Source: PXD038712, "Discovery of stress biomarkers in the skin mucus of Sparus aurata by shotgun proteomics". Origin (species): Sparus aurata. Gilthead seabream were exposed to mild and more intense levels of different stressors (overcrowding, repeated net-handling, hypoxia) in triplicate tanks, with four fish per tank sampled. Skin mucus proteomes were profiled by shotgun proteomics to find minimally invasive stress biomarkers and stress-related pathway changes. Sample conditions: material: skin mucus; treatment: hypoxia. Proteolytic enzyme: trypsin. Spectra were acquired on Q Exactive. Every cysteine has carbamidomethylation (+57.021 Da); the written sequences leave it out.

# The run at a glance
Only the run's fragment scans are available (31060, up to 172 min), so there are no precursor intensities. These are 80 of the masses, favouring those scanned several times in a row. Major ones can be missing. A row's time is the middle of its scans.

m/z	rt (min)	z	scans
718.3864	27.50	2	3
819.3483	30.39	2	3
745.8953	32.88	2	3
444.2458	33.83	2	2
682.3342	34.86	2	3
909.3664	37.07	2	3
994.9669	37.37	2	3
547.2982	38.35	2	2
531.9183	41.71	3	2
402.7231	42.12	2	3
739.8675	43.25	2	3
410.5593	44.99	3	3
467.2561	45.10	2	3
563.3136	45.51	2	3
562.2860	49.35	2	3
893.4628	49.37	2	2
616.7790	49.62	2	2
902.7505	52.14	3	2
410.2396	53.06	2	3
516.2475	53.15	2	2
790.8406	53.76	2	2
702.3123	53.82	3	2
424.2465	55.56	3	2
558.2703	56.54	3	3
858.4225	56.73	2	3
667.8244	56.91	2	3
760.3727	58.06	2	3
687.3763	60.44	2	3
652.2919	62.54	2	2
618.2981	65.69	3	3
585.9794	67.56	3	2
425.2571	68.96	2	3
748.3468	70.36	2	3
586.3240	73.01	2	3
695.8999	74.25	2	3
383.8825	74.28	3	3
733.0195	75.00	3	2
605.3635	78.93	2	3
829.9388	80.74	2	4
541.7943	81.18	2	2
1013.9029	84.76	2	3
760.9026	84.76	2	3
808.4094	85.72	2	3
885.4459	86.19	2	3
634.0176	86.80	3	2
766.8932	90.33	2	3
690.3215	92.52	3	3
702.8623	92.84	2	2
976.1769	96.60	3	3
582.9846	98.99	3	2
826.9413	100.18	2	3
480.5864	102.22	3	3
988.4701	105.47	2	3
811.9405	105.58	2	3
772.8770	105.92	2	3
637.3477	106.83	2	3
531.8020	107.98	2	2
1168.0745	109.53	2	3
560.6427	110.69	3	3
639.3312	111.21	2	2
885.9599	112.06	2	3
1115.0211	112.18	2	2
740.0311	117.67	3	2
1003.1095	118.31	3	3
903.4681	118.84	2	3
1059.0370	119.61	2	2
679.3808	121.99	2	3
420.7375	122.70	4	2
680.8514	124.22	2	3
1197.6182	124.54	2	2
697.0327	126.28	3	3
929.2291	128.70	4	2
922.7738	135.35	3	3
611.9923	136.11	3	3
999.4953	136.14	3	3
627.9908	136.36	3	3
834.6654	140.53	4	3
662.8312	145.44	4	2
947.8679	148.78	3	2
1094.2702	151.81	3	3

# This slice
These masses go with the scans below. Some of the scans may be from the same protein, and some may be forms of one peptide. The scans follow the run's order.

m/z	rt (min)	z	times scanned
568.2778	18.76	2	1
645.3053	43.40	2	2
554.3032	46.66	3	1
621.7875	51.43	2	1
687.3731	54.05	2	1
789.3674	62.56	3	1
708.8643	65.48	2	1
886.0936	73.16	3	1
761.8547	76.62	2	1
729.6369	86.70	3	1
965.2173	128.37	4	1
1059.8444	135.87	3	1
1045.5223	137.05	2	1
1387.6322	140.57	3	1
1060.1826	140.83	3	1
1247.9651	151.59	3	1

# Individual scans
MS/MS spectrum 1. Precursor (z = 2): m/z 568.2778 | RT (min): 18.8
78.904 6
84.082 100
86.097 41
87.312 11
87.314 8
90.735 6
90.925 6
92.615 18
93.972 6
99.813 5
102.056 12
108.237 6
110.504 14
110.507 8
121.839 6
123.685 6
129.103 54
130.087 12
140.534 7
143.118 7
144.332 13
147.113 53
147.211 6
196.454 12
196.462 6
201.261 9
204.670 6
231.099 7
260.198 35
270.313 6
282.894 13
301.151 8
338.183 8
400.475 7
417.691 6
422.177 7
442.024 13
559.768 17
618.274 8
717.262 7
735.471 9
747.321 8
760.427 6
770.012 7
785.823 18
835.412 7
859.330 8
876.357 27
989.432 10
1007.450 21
Match: KGDSTEEEIK
Estimated probability: 0.99
Source protein: 60S ribosomal protein L13 (RPL13, A0A671XSV9)
Peak labels: Imm-K-NH3 = 84.082, Imm-L/I = 86.097, Imm-E = 102.056, y(1)-H2O+ = 129.103, y(1)-NH3+ = 130.087, y(1)+ = 147.113, y(2)+ = 260.198, b(3)+ = 301.151, precursor-NH3++ = 559.768, b(6)+ = 618.274, b(7)+ = 747.321, y(7)+ = 835.412, b(8)-NH3+ = 859.330, b(8)+ = 876.357, b(9)+ = 989.432, y(9)+ = 1007.450

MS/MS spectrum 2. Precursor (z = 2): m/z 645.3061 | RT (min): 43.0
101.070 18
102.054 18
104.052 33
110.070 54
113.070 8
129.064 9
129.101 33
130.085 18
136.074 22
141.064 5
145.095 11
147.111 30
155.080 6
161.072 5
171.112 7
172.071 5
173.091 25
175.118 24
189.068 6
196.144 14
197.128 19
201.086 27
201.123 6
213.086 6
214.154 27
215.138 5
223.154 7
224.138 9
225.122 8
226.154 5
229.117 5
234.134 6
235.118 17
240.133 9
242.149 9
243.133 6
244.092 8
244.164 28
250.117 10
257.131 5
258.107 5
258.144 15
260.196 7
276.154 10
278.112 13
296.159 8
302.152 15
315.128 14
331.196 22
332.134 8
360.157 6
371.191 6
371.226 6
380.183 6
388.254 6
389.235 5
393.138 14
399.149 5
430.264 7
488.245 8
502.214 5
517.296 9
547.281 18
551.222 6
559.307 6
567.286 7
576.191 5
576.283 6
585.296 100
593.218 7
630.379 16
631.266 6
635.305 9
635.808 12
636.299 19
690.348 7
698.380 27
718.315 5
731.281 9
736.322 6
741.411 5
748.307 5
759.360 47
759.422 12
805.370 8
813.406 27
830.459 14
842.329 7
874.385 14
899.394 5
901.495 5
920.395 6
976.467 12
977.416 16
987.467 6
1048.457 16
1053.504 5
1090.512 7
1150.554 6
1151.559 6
Match: QLAGDDMEVSPK
Estimated probability: 0.99
Source protein: Calpain small subunit 1-like (LOC115569860, A0A671TVS1)
Peak labels: a(1)+ = 101.070, Imm-E = 102.054, Imm-M = 104.052, y(1)-H2O+ = 129.101, y(1)-NH3+ = 130.085, y(1)+ = 147.111, a(2)+ = 214.154, b(2)-H2O+ = 224.138, b(2)-NH3+ = 225.122, y(2)-H2O+ = 226.154, b(2)+ = 242.149, internal AGD = 244.092, y(2)+ = 244.164, b(3)-NH3+ = 296.159, y(3)+ = 331.196, internal MEV = 360.157, y(4)+ = 430.264, y(5)+ = 559.307, precursor-H2O++ = 636.299, y(6)+ = 690.348, y(7)+ = 805.370, b(8)-H2O+ = 842.329, y(8)+ = 920.395, y(9)+ = 977.416, y(10)+ = 1048.457

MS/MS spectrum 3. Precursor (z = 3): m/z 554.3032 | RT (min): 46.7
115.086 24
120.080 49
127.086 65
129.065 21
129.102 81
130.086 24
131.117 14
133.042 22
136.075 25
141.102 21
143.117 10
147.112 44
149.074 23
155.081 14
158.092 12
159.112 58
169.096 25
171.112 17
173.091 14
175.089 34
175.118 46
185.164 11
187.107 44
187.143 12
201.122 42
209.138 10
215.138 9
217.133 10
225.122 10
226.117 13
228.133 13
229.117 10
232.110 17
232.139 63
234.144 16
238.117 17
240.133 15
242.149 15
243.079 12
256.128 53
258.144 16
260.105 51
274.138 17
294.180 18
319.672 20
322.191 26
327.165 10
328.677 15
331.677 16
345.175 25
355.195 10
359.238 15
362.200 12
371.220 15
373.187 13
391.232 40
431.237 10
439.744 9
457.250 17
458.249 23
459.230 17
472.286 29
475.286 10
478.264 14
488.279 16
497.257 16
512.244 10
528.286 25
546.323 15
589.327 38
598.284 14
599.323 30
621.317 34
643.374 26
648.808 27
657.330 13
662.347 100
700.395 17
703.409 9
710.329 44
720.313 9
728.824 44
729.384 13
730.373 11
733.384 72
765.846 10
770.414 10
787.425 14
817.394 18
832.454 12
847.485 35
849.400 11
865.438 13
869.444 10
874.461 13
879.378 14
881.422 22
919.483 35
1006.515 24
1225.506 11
Match: QPLHPTLSSGPAIQSK
Estimated probability: 0.90
Source protein: FYN-binding protein 1-like (fyb1b, A0A671XXE0)
Peak labels: y(1)-H2O+ = 129.102, y(1)-NH3+ = 130.086, y(1)+ = 147.112, y(3)-NH3++ = 173.091, b(2)+ = 226.117, y(2)+ = 234.144, y(6)++ = 322.191, b(6)-H2O++ = 328.677, y(3)-NH3+ = 345.175, y(3)+ = 362.200, b(4)-H2O+ = 458.249, b(4)-NH3+ = 459.230, y(4)+ = 475.286, y(5)+ = 546.323, y(6)+ = 643.374, b(6)-NH3+ = 657.330, y(7)+ = 700.395, b(7)-NH3+ = 770.414, y(8)+ = 787.425

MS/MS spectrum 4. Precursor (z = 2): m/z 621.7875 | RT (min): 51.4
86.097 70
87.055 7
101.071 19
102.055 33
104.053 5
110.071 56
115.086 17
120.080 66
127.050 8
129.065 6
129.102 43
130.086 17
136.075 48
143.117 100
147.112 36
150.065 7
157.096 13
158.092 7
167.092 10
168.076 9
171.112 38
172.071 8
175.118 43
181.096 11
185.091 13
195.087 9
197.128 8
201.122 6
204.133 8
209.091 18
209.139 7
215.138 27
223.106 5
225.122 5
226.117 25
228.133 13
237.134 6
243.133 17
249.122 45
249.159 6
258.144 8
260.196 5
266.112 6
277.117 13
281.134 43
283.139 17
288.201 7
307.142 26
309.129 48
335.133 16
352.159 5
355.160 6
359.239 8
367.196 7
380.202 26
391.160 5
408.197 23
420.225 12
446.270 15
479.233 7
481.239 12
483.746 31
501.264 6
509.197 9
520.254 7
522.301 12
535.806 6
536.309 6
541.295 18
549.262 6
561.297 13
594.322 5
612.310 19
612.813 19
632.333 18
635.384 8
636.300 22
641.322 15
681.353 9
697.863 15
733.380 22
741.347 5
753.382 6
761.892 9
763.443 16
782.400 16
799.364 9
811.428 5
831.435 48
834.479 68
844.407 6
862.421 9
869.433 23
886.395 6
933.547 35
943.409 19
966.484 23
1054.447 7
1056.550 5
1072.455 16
Match: GIEGSYSELCK
Estimated probability: 0.99
Source protein: Long-chain-fatty-acid--CoA ligase (ACSL1, A0A671W9U0)
Peak labels: Imm-L/I = 86.097, Imm-E = 102.055, y(1)-H2O+ = 129.102, y(1)-NH3+ = 130.086, Imm-Y = 136.075, a(2)+ = 143.117, y(1)+ = 147.112, b(2)+ = 171.112, y(2)+ = 307.142, y(3)+ = 420.225, y(5)+ = 636.300, y(6)+ = 799.364, y(7)+ = 886.395, y(8)+ = 943.409, y(9)-H2O+ = 1054.447, y(9)+ = 1072.455
Probable co-eluting peptide: GGGHVAQIYAIR, charge 2, m/z 621.34; its peaks: b(3)+ = 172.071, y(1)+ = 175.118, y(2)+ = 288.201, b(4)+ = 309.129, y(3)+ = 359.239, b(5)+ = 408.197, b(6)+ = 479.233, y(4)+ = 522.301, y(5)+ = 635.384, y(6)+ = 763.443, y(7)+ = 834.479, y(8)+ = 933.547

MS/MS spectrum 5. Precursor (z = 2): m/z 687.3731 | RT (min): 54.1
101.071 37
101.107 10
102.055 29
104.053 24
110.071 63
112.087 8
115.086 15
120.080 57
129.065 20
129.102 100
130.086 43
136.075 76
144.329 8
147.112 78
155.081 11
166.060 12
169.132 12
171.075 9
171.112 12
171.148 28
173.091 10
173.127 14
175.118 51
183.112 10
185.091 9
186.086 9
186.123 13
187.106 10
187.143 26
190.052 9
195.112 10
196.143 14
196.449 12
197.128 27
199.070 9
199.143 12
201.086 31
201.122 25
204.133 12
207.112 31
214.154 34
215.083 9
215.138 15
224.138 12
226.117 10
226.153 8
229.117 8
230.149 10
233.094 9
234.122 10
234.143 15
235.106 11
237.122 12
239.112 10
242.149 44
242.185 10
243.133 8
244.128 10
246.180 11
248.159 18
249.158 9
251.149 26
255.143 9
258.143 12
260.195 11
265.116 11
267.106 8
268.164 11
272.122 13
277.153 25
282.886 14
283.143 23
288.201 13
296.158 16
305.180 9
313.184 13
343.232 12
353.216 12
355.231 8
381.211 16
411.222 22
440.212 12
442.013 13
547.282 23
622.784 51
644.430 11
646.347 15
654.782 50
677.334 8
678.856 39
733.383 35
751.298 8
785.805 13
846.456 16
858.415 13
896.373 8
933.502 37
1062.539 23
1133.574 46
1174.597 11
Match: QVVNSIWLMGAR
Estimated probability: 0.30
Source protein: Transferrin receptor 1b (tfr1b, A0A671X733), if the peptide is right
Peak labels: a(1)+ = 101.071, Imm-M = 104.053, Imm-R-NH3 = 112.087, y(1)+ = 175.118, precursor-NH3++ = 678.856, y(6)+ = 733.383, y(7)+ = 846.456, y(8)+ = 933.502

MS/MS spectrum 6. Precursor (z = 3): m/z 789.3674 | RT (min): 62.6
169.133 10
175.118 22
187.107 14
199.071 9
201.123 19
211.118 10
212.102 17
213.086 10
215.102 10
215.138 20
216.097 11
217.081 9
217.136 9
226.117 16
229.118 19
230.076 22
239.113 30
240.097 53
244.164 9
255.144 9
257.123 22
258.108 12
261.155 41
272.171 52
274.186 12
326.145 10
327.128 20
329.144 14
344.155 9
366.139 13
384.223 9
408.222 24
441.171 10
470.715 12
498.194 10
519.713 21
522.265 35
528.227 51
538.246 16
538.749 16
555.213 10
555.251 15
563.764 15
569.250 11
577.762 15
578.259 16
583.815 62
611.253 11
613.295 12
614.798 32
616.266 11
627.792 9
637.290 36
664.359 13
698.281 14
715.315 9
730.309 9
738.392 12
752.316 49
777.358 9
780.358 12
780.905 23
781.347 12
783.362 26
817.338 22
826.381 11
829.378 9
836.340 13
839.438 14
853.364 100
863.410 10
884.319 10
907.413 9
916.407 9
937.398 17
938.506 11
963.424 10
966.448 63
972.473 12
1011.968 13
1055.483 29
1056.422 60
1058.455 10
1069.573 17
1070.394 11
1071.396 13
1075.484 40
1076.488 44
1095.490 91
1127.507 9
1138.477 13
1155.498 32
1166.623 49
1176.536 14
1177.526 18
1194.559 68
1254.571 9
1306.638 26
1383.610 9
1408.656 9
Match: QQSGGGGGSKNDVVELTDDNFNK
Estimated probability: 0.99
Source protein: Protein disulfide-isomerase A6 (PDIA6, A0A671WDS1)
Peak labels: internal DV-CO = 187.107, internal TD-H2O = 199.071, internal VE-CO = 201.123, internal DV = 215.102, internal LT = 215.138, internal QS = 216.097, internal TD = 217.081, internal VE = 229.118, internal ND = 230.076, b(2)-H2O+ = 239.113, b(2)-NH3+ = 240.097, b(2)+ = 257.123, y(2)+ = 261.155, b(3)-H2O+ = 326.145, b(3)-NH3+ = 327.128, internal NDV = 329.144, b(3)+ = 344.155, y(3)+ = 408.222, b(5)-NH3+ = 441.171, b(11)-H2O++ = 470.715, b(6)-NH3+ = 498.194, y(4)+ = 522.265, b(12)-H2O++ = 528.227, b(7)-NH3+ = 555.213, b(13)-H2O++ = 577.762, b(13)-H2O++ 13C = 578.259, b(8)-H2O+ = 611.253, b(14)-NH3++ = 627.792, y(5)+ = 637.290, b(9)-H2O+ = 698.281, y(6)+ = 752.316, precursor-H2O+++ = 783.362, b(10)-H2O+ = 826.381, y(7)-NH3+ = 836.340, y(7)+ = 853.364, y(8)+ = 966.448, y(20)++ = 1011.968, y(21)++ = 1055.483, b(12)-NH3+ = 1056.422, y(9)+ = 1095.490, b(13)-NH3+ = 1155.498, y(10)-NH3+ = 1177.526, y(10)+ = 1194.559, b(14)-NH3+ = 1254.571, b(15)-NH3+ = 1383.610, y(12)+ = 1408.656

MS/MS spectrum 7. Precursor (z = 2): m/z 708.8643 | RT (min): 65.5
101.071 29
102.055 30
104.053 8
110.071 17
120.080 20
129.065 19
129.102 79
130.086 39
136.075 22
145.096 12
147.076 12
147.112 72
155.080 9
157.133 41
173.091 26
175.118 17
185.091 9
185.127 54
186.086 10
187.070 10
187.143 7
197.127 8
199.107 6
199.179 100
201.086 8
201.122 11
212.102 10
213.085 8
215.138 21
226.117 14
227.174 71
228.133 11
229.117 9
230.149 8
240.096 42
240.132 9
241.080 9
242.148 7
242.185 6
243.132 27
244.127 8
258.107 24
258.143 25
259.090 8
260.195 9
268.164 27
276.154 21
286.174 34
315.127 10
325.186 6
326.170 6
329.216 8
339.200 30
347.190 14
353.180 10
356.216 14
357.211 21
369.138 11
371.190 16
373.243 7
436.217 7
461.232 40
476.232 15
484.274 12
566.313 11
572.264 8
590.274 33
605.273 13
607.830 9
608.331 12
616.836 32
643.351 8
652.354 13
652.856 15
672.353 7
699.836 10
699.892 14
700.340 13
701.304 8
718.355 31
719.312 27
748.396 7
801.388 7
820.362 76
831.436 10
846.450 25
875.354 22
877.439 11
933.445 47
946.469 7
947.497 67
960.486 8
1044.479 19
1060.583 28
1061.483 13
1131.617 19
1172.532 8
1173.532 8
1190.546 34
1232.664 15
Match: LLEQLTEEGQEK
Estimated probability: 0.99
Source protein: GRIP1 associated protein 1 (GRIPAP1, A0A671TZ74)
Peak labels: Imm-Q = 101.071, Imm-E = 102.055, y(1)-H2O+ = 129.102, y(1)-NH3+ = 130.086, y(1)+ = 147.112, a(2)+ = 199.179, b(2)+ = 227.174, y(2)-H2O+ = 258.143, y(2)+ = 276.154, internal EGQ = 315.127, internal LEQ-H2O = 353.180, b(3)+ = 356.216, internal LEQ = 371.190, y(4)+ = 461.232, b(4)+ = 484.274, y(5)-H2O+ = 572.264, y(5)+ = 590.274, precursor-NH3++ = 700.340, y(6)-H2O+ = 701.304, y(6)+ = 719.312, y(7)+ = 820.362, y(8)+ = 933.445, y(9)-NH3+ = 1044.479, y(10)-H2O+ = 1172.532, y(10)-H2O+ 13C = 1173.532, y(10)+ = 1190.546
Probable co-eluting peptide: LATALTKLEEAEK, charge 2, m/z 708.90; its peaks: b(2)+ = 185.127, b(3)+ = 286.174, y(3)+ = 347.190, b(4)+ = 357.211, y(4)+ = 476.232, y(5)+ = 605.273, y(6)+ = 718.355, y(7)+ = 846.450, y(8)+ = 947.497, y(9)+ = 1060.583, y(10)+ = 1131.617, y(11)+ = 1232.664

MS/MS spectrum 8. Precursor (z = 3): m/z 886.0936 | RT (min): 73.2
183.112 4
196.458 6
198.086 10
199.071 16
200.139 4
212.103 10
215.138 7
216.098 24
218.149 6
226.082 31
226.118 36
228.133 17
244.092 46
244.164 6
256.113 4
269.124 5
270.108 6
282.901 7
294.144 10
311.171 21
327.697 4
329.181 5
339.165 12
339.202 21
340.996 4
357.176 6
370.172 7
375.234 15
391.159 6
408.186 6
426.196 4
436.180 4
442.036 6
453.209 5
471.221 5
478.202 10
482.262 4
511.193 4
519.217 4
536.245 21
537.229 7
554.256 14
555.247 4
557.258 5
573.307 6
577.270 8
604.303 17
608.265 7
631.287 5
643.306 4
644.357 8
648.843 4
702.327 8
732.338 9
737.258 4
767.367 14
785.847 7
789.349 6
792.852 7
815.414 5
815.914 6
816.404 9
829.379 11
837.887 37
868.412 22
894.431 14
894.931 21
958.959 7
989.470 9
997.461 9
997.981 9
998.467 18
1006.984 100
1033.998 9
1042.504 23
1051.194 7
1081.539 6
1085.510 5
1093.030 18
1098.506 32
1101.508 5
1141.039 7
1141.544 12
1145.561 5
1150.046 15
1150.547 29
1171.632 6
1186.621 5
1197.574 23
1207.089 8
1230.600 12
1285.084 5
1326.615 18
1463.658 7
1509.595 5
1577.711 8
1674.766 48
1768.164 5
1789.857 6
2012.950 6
Match: unknown

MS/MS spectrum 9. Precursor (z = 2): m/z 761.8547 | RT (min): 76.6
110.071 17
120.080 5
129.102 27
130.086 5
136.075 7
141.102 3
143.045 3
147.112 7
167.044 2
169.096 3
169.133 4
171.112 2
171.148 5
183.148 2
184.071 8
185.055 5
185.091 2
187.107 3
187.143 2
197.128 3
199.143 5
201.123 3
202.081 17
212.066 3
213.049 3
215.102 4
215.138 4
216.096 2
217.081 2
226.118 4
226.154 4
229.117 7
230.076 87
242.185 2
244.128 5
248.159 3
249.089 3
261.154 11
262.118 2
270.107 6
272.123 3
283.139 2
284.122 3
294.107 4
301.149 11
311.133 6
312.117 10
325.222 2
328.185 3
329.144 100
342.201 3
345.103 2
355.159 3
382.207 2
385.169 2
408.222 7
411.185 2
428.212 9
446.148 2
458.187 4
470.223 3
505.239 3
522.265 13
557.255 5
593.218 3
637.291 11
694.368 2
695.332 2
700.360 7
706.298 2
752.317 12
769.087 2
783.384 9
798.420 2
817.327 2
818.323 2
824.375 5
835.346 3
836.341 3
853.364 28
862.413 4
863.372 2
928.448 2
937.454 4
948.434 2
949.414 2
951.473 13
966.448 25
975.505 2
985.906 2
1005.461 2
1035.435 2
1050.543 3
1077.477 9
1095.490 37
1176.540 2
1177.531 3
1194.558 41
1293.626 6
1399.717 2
Against scan 6, this peptide measures about 843.39 Da lighter. Shared peaks include scan 6's y(3)+, y(4)+, y(5)+, y(6)+, y(7)+, y(8)+, y(9)+ and y(10)+.
Match: NDVVELTDDNFNK
Estimated probability: 0.99
Source protein: Protein disulfide-isomerase A6 (PDIA6, A0A671WDS1)
Peak labels: Imm-F = 120.080, y(1)-H2O+ = 129.102, y(1)-NH3+ = 130.086, y(1)+ = 147.112, internal VV-CO = 171.148, internal DV-CO = 187.107, internal LT-CO = 187.143, internal LT-H2O = 197.128, internal VV = 199.143, internal VE-CO = 201.123, a(2)+ = 202.081, b(2)-H2O+ = 212.066, b(2)-NH3+ = 213.049, internal DV = 215.102, internal LT = 215.138, internal TD = 217.081, internal VE = 229.117, b(2)+ = 230.076, y(2)-NH3+ = 244.128, y(2)+ = 261.154, internal NF = 262.118, a(3)+ = 301.149, b(3)-H2O+ = 311.133, b(3)-NH3+ = 312.117, internal VVE = 328.185, b(3)+ = 329.144, internal VEL = 342.201, internal DDN = 345.103, y(3)+ = 408.222, b(4)-NH3+ = 411.185, b(4)+ = 428.212, internal TDDN = 446.148, y(4)-NH3+ = 505.239, y(4)+ = 522.265, b(5)+ = 557.255, y(5)+ = 637.291, y(6)+ = 752.317, y(7)-H2O+ = 835.346, y(7)-NH3+ = 836.341, y(7)+ = 853.364, y(8)-H2O+ = 948.434, y(8)-NH3+ = 949.414, y(8)+ = 966.448, y(9)-H2O+ = 1077.477, y(9)+ = 1095.490, y(10)-H2O+ = 1176.540, y(10)-NH3+ = 1177.531, y(10)+ = 1194.558, y(11)+ = 1293.626

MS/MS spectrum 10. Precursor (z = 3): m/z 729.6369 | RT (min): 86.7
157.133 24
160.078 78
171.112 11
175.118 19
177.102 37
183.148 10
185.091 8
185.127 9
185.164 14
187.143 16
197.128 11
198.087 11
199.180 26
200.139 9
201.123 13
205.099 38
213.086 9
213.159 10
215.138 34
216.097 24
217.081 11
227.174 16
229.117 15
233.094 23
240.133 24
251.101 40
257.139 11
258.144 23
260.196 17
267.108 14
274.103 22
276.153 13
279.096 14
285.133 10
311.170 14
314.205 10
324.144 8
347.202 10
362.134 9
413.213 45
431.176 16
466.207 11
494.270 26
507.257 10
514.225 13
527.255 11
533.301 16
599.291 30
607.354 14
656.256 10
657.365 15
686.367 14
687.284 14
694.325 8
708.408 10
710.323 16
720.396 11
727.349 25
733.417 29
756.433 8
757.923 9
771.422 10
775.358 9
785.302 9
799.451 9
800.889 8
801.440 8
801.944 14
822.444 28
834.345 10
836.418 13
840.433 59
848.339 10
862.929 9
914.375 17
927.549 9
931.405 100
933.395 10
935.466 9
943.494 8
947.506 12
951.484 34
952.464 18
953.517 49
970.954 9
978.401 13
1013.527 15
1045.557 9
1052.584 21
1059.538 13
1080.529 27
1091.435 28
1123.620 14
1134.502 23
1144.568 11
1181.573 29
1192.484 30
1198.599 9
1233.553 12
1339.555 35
Match: MTGDLDSQFTCPFCNHEK
Estimated probability: 0.99
Source protein: Transcription elongation factor 1 homolog (ELOF1, A0A671U0B9)
Peak labels: a(2)+ = 205.099, b(2)+ = 233.094, y(2)-H2O+ = 258.144, internal TGD = 274.103, y(2)+ = 276.153, y(3)+ = 413.213, internal DLDS = 431.176, y(7)++ = 466.207, y(4)+ = 527.255, internal PFCNH = 656.256, y(5)+ = 687.284, internal PFCNHE = 785.302, y(6)+ = 834.345, b(8)+ = 848.339, y(7)-NH3+ = 914.375, y(7)+ = 931.405, y(8)+ = 1091.435, y(9)+ = 1192.484, y(10)+ = 1339.555

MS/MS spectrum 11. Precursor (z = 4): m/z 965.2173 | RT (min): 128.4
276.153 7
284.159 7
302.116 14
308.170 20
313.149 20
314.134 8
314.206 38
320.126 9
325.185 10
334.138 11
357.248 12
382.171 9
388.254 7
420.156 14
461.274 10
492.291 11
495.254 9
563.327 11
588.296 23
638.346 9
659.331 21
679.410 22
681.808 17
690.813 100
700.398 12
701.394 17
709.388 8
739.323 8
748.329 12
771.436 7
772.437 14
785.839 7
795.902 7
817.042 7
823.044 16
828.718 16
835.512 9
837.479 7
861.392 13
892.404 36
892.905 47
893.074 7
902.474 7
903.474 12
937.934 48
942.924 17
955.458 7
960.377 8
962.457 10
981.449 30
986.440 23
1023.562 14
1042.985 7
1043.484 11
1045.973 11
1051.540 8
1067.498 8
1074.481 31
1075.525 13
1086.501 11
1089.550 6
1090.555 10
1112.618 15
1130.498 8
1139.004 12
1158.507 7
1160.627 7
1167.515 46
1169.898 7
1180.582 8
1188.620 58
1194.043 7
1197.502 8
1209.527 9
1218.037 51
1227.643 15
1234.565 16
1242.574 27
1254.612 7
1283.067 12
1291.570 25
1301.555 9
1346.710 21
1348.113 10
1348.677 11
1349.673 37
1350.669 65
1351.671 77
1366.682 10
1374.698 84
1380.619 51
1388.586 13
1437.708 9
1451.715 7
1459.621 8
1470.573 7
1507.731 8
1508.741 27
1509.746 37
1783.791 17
Match: STYPELRDILWPNTSLSTPVQASSSEHSDAPSQEK
Estimated probability: 0.99
Source protein: Caspase-8-like (LOC115573378, A0A671WWF6)
Peak labels: y(2)+ = 276.153, internal PNT = 313.149, internal PVQ = 325.185, b(3)-H2O+ = 334.138, y(5)+ = 588.296, y(6)+ = 659.331, y(24)+++ = 828.718, y(8)+ = 861.392, y(17)++ = 892.404, y(17)++ 13C = 892.905, y(18)++ = 942.924, b(8)+ = 962.457, y(19)++ = 986.440, y(20)++ = 1042.985, y(20)++ 13C = 1043.484, y(21)++ = 1086.501, a(10)+ = 1160.627, b(10)+ = 1188.620, y(23)++ = 1194.043, y(11)-NH3+ = 1197.502, y(24)++ = 1242.574, y(12)+ = 1301.555, a(11)+ = 1346.710, b(11)+ = 1374.698, y(13)+ = 1388.586, y(14)+ = 1459.621, y(17)+ = 1783.791
Probable co-eluting peptide: SLLFTGEGESPCCMVDNYRPPQPLK, charge 3, m/z 965.79; its peaks: b(3)+ = 314.206, y(3)+ = 357.248, b(4)+ = 461.274, y(6)+ = 679.410, y(7)+ = 835.512, y(9)+ = 1112.618, y(10)+ = 1227.643

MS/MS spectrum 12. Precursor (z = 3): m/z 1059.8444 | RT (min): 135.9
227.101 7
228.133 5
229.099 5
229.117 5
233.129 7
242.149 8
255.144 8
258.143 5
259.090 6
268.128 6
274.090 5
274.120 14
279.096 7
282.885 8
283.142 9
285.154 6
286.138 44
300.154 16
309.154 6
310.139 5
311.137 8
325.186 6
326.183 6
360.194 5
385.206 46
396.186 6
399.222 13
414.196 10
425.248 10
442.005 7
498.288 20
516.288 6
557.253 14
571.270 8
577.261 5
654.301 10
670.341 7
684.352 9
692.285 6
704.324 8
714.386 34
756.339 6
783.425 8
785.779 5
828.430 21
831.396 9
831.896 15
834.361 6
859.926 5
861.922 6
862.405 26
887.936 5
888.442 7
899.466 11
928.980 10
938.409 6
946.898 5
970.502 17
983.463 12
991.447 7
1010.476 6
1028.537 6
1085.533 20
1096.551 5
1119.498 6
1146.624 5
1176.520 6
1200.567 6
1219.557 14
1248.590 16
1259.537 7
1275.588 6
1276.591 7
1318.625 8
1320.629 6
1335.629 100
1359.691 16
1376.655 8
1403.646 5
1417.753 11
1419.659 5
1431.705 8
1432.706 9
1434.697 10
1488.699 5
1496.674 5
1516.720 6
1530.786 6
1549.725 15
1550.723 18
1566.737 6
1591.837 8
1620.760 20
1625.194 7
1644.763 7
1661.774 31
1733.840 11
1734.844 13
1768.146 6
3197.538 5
Match: AAMFPETLEEGVQIPSTQYDAANPTNVQR
Estimated probability: 0.99
Source protein: Catenin (cadherin-associated protein), beta 1 (CTNNB1, A0A671X2P7)
Peak labels: internal EGV-H2O = 268.128, b(3)+ = 274.120, internal GVQ = 285.154, internal EGV = 286.138, internal IPST = 399.222, internal EGVQ = 414.196, y(4)+ = 516.288, internal PSTQY = 577.261, internal PSTQYD = 692.285, y(6)+ = 714.386, y(7)+ = 828.430, y(15)++ = 831.396, y(15)++ 13C = 831.896, y(16)++ = 887.936, y(16)++ 13C = 888.442, y(8)+ = 899.466, y(9)+ = 970.502, y(10)+ = 1085.533, b(10)+ = 1119.498, b(11)+ = 1176.520, y(11)+ = 1248.590, b(12)+ = 1275.588, b(12)+ 13C = 1276.591, y(12)+ = 1376.655, b(13)+ = 1403.646, b(14)+ = 1516.720, y(15)-NH3+ = 1644.763, y(15)+ = 1661.774

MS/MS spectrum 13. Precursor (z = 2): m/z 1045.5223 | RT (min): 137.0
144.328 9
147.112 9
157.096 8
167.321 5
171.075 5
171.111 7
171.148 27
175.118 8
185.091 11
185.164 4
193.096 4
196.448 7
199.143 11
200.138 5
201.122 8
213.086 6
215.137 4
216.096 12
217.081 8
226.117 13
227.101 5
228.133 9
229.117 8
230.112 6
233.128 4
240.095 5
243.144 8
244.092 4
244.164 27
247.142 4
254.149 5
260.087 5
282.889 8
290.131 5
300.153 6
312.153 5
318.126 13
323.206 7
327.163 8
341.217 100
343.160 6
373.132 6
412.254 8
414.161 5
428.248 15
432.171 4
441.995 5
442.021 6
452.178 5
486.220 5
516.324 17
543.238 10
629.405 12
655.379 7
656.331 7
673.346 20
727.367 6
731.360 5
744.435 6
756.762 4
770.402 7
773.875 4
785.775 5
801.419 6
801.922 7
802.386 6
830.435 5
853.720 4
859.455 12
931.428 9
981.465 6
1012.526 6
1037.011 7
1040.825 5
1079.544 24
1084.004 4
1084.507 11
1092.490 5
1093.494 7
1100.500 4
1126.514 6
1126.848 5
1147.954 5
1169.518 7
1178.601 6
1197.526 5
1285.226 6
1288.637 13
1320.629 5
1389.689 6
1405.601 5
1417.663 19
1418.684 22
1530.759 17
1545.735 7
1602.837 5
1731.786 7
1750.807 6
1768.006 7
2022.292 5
Match: TDTNKIEEFLEDNLSPPK
Estimated probability: 0.99
Source protein: Chloride intracellular channel protein (CLIC1, A0A671WYM6)
Peak labels: y(1)+ = 147.112, b(2)+ = 217.081, y(2)+ = 244.164, a(3)+ = 290.131, b(3)+ = 318.126, y(3)-H2O+ = 323.206, y(3)+ = 341.217, internal DNL = 343.160, b(4)-H2O+ = 414.161, y(4)+ = 428.248, b(4)+ = 432.171, b(5)-NH3+ = 543.238, y(6)+ = 655.379, b(6)-NH3+ = 656.331, b(6)+ = 673.346, y(7)+ = 770.402, b(7)+ = 802.386, b(8)+ = 931.428, y(9)+ = 1012.526, precursor-NH3++ = 1037.011, y(11)+ = 1288.637, b(11)+ = 1320.629, y(12)+ = 1417.663, y(13)+ = 1530.759, b(15)-H2O+ = 1731.786

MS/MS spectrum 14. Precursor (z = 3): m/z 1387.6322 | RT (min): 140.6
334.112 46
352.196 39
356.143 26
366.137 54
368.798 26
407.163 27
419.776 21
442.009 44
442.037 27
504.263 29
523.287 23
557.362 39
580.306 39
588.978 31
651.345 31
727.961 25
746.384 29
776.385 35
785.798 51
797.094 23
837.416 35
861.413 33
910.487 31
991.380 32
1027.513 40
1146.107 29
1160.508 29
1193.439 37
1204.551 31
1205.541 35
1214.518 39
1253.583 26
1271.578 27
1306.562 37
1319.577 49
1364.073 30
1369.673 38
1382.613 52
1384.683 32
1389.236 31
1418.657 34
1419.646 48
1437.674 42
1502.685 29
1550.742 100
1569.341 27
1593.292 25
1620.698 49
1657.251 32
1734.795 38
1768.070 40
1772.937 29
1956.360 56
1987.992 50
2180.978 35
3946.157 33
Match: IHTVEAWDGKDGQLPEEEDYDLSDVDLDDDLEKDEL
Estimated probability: 0.90
Source protein: Protein disulfide-isomerase A6 (PDIA6, A0A671WDS1)
Peak labels: b(3)+ = 352.196, internal PEE = 356.143, y(4)+ = 504.263, b(5)+ = 580.306, b(6)+ = 651.345, y(6)+ = 746.384, b(7)+ = 837.416, y(7)+ = 861.413, y(10)+ = 1204.551, b(21)-H2O++ = 1205.541, b(21)++ = 1214.518, y(11)+ = 1319.577, y(12)+ = 1418.657, b(13)-H2O+ = 1419.646, b(13)+ = 1437.674, b(14)+ = 1550.742, y(14)+ = 1620.698

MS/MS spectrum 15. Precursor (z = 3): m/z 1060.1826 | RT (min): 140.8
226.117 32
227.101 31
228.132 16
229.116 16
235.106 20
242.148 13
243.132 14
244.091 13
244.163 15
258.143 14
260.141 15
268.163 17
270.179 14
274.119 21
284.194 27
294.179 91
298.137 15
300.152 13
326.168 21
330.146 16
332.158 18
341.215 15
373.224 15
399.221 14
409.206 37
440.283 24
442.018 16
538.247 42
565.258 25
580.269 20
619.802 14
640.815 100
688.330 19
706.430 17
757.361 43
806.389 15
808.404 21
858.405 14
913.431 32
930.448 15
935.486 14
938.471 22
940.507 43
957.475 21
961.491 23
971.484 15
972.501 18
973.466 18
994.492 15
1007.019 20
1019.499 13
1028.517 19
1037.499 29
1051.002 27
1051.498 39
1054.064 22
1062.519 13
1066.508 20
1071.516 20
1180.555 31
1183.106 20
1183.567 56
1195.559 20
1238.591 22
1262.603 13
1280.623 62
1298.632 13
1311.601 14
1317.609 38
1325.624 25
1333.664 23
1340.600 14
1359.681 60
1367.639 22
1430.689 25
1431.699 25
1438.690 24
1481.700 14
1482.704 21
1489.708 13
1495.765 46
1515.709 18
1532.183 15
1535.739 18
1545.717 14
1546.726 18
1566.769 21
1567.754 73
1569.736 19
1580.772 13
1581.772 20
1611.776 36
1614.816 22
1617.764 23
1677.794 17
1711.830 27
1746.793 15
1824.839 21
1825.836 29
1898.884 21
Match: DTDTNTPDRLPVIEPFSPPDLTPECPVR
Estimated probability: 0.90
Source protein: protein kinase C (PKN1, A0A671XHA9)
Peak labels: internal PDL = 326.168, internal PFS = 332.158, b(10)++ = 565.258, y(11)++ = 640.815, y(6)+ = 757.361, y(14)++ = 806.389, y(7)+ = 858.405, y(8)+ = 971.484, y(10)+ = 1183.567, y(11)-H2O+ = 1262.603, y(11)+ = 1280.623, b(12)+ = 1325.624, y(12)+ = 1367.639, b(13)+ = 1438.690, b(14)+ = 1567.754, y(14)+ = 1611.776, b(17)+ = 1898.884

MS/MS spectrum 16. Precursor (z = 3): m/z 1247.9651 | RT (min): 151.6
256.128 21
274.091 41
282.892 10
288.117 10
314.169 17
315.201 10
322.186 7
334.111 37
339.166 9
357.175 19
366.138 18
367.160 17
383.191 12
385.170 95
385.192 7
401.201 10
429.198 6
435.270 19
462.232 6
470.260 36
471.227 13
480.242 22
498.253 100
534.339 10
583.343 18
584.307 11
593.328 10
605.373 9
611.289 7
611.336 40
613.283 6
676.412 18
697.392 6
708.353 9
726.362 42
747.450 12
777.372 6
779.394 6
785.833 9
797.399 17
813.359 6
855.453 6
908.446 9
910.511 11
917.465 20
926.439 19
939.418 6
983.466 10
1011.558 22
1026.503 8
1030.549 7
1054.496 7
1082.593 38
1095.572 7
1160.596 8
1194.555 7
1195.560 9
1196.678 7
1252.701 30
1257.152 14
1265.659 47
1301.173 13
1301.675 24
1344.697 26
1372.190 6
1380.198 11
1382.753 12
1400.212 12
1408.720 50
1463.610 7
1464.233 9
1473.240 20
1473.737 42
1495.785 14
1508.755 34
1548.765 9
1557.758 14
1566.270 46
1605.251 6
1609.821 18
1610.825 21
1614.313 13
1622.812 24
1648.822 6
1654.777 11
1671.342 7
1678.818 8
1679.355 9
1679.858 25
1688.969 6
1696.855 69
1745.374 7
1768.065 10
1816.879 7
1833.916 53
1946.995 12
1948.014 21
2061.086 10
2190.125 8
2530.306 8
Match: PSAELIDAEGASAPLMELLHSNNEGIATYAAAVLFR
Estimated probability: 0.90
Peak labels: b(3)+ = 256.128, internal SAE = 288.117, internal AEL = 314.169, y(2)+ = 322.186, a(4)+ = 357.175, b(4)-H2O+ = 367.160, b(4)+ = 385.170, internal SAEL = 401.201, internal IDAE = 429.198, y(3)+ = 435.270, a(5)+ = 470.260, internal PLME = 471.227, b(5)-H2O+ = 480.242, b(5)+ = 498.253, y(4)+ = 534.339, a(6)+ = 583.343, internal PLMEL = 584.307, b(6)-H2O+ = 593.328, y(5)+ = 605.373, b(6)+ = 611.336, y(6)+ = 676.412, internal PLMELL = 697.392, b(7)-H2O+ = 708.353, b(7)+ = 726.362, y(7)+ = 747.450, b(8)-H2O+ = 779.394, b(8)+ = 797.399, y(8)+ = 910.511, y(17)++ = 917.465, b(9)+ = 926.439, b(10)+ = 983.466, y(9)+ = 1011.558, a(11)+ = 1026.503, y(19)++ = 1030.549, b(11)+ = 1054.496, y(10)+ = 1082.593, y(21)++ = 1160.596, b(13)-H2O+ = 1194.555, b(13)-H2O+ 13C = 1195.560, y(12)+ = 1252.701, y(23)-NH3++ = 1257.152, y(23)++ = 1265.659, y(24)++ = 1301.173, y(24)++ 13C = 1301.675, y(25)++ = 1344.697, y(26)++ = 1380.198, y(27)-NH3++ = 1400.212, y(27)++ = 1408.720, y(28)-H2O++ = 1464.233, y(28)++ = 1473.240, y(28)++ 13C = 1473.737, y(14)+ = 1495.785, y(29)++ = 1508.755, y(30)-NH3++ = 1557.758, y(30)++ = 1566.270, y(15)+ = 1609.821, y(15)+ 13C = 1610.825, y(31)-NH3++ = 1614.313, y(31)++ = 1622.812, y(32)++ = 1679.355, y(32)++ 13C = 1679.858, y(16)+ = 1696.855, y(17)-NH3+ = 1816.879, y(17)+ = 1833.916, y(18)+ = 1946.995, y(18)+ 13C = 1948.014, y(23)+ = 2530.306

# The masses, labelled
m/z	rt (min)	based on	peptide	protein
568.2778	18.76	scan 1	KGDSTEEEIK	RPL13
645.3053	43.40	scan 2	QLAGDDMEVSPK	Calpain small subunit 1-like (A0A671TVS1)
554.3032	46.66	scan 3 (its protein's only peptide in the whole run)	QPLHPTLSSGPAIQSK	fyb1b (rests on one peptide)
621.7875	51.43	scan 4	GIEGSYSELCK	ACSL1
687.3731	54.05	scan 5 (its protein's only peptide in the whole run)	QVVNSIWLMGAR (only a guess)	tfr1b, if the peptide is right (rests on one peptide)
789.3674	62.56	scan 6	QQSGGGGGSKNDVVELTDDNFNK	PDIA6
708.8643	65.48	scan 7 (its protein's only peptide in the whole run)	LLEQLTEEGQEK	GRIPAP1 (rests on one peptide)
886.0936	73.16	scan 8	unassigned	-
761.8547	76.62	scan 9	NDVVELTDDNFNK	PDIA6
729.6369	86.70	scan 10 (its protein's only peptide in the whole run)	MTGDLDSQFTCPFCNHEK	ELOF1 (rests on one peptide)
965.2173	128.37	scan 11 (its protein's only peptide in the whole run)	STYPELRDILWPNTSLSTPVQASSSEHSDAPSQEK	Caspase-8-like (A0A671WWF6) (rests on one peptide)
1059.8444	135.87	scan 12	AAMFPETLEEGVQIPSTQYDAANPTNVQR	CTNNB1
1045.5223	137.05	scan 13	TDTNKIEEFLEDNLSPPK	CLIC1
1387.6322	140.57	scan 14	IHTVEAWDGKDGQLPEEEDYDLSDVDLDDDLEKDEL	PDIA6
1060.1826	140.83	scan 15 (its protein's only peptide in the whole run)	DTDTNTPDRLPVIEPFSPPDLTPECPVR	PKN1 (rests on one peptide)
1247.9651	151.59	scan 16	PSAELIDAEGASAPLMELLHSNNEGIATYAAAVLFR	-

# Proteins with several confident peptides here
- Scans 6, 9 and 14: 3 peptides of Protein disulfide-isomerase A6 (PDIA6, A0A671WDS1). These scans cover residues 155-177 and 411-446 of its 446 residues.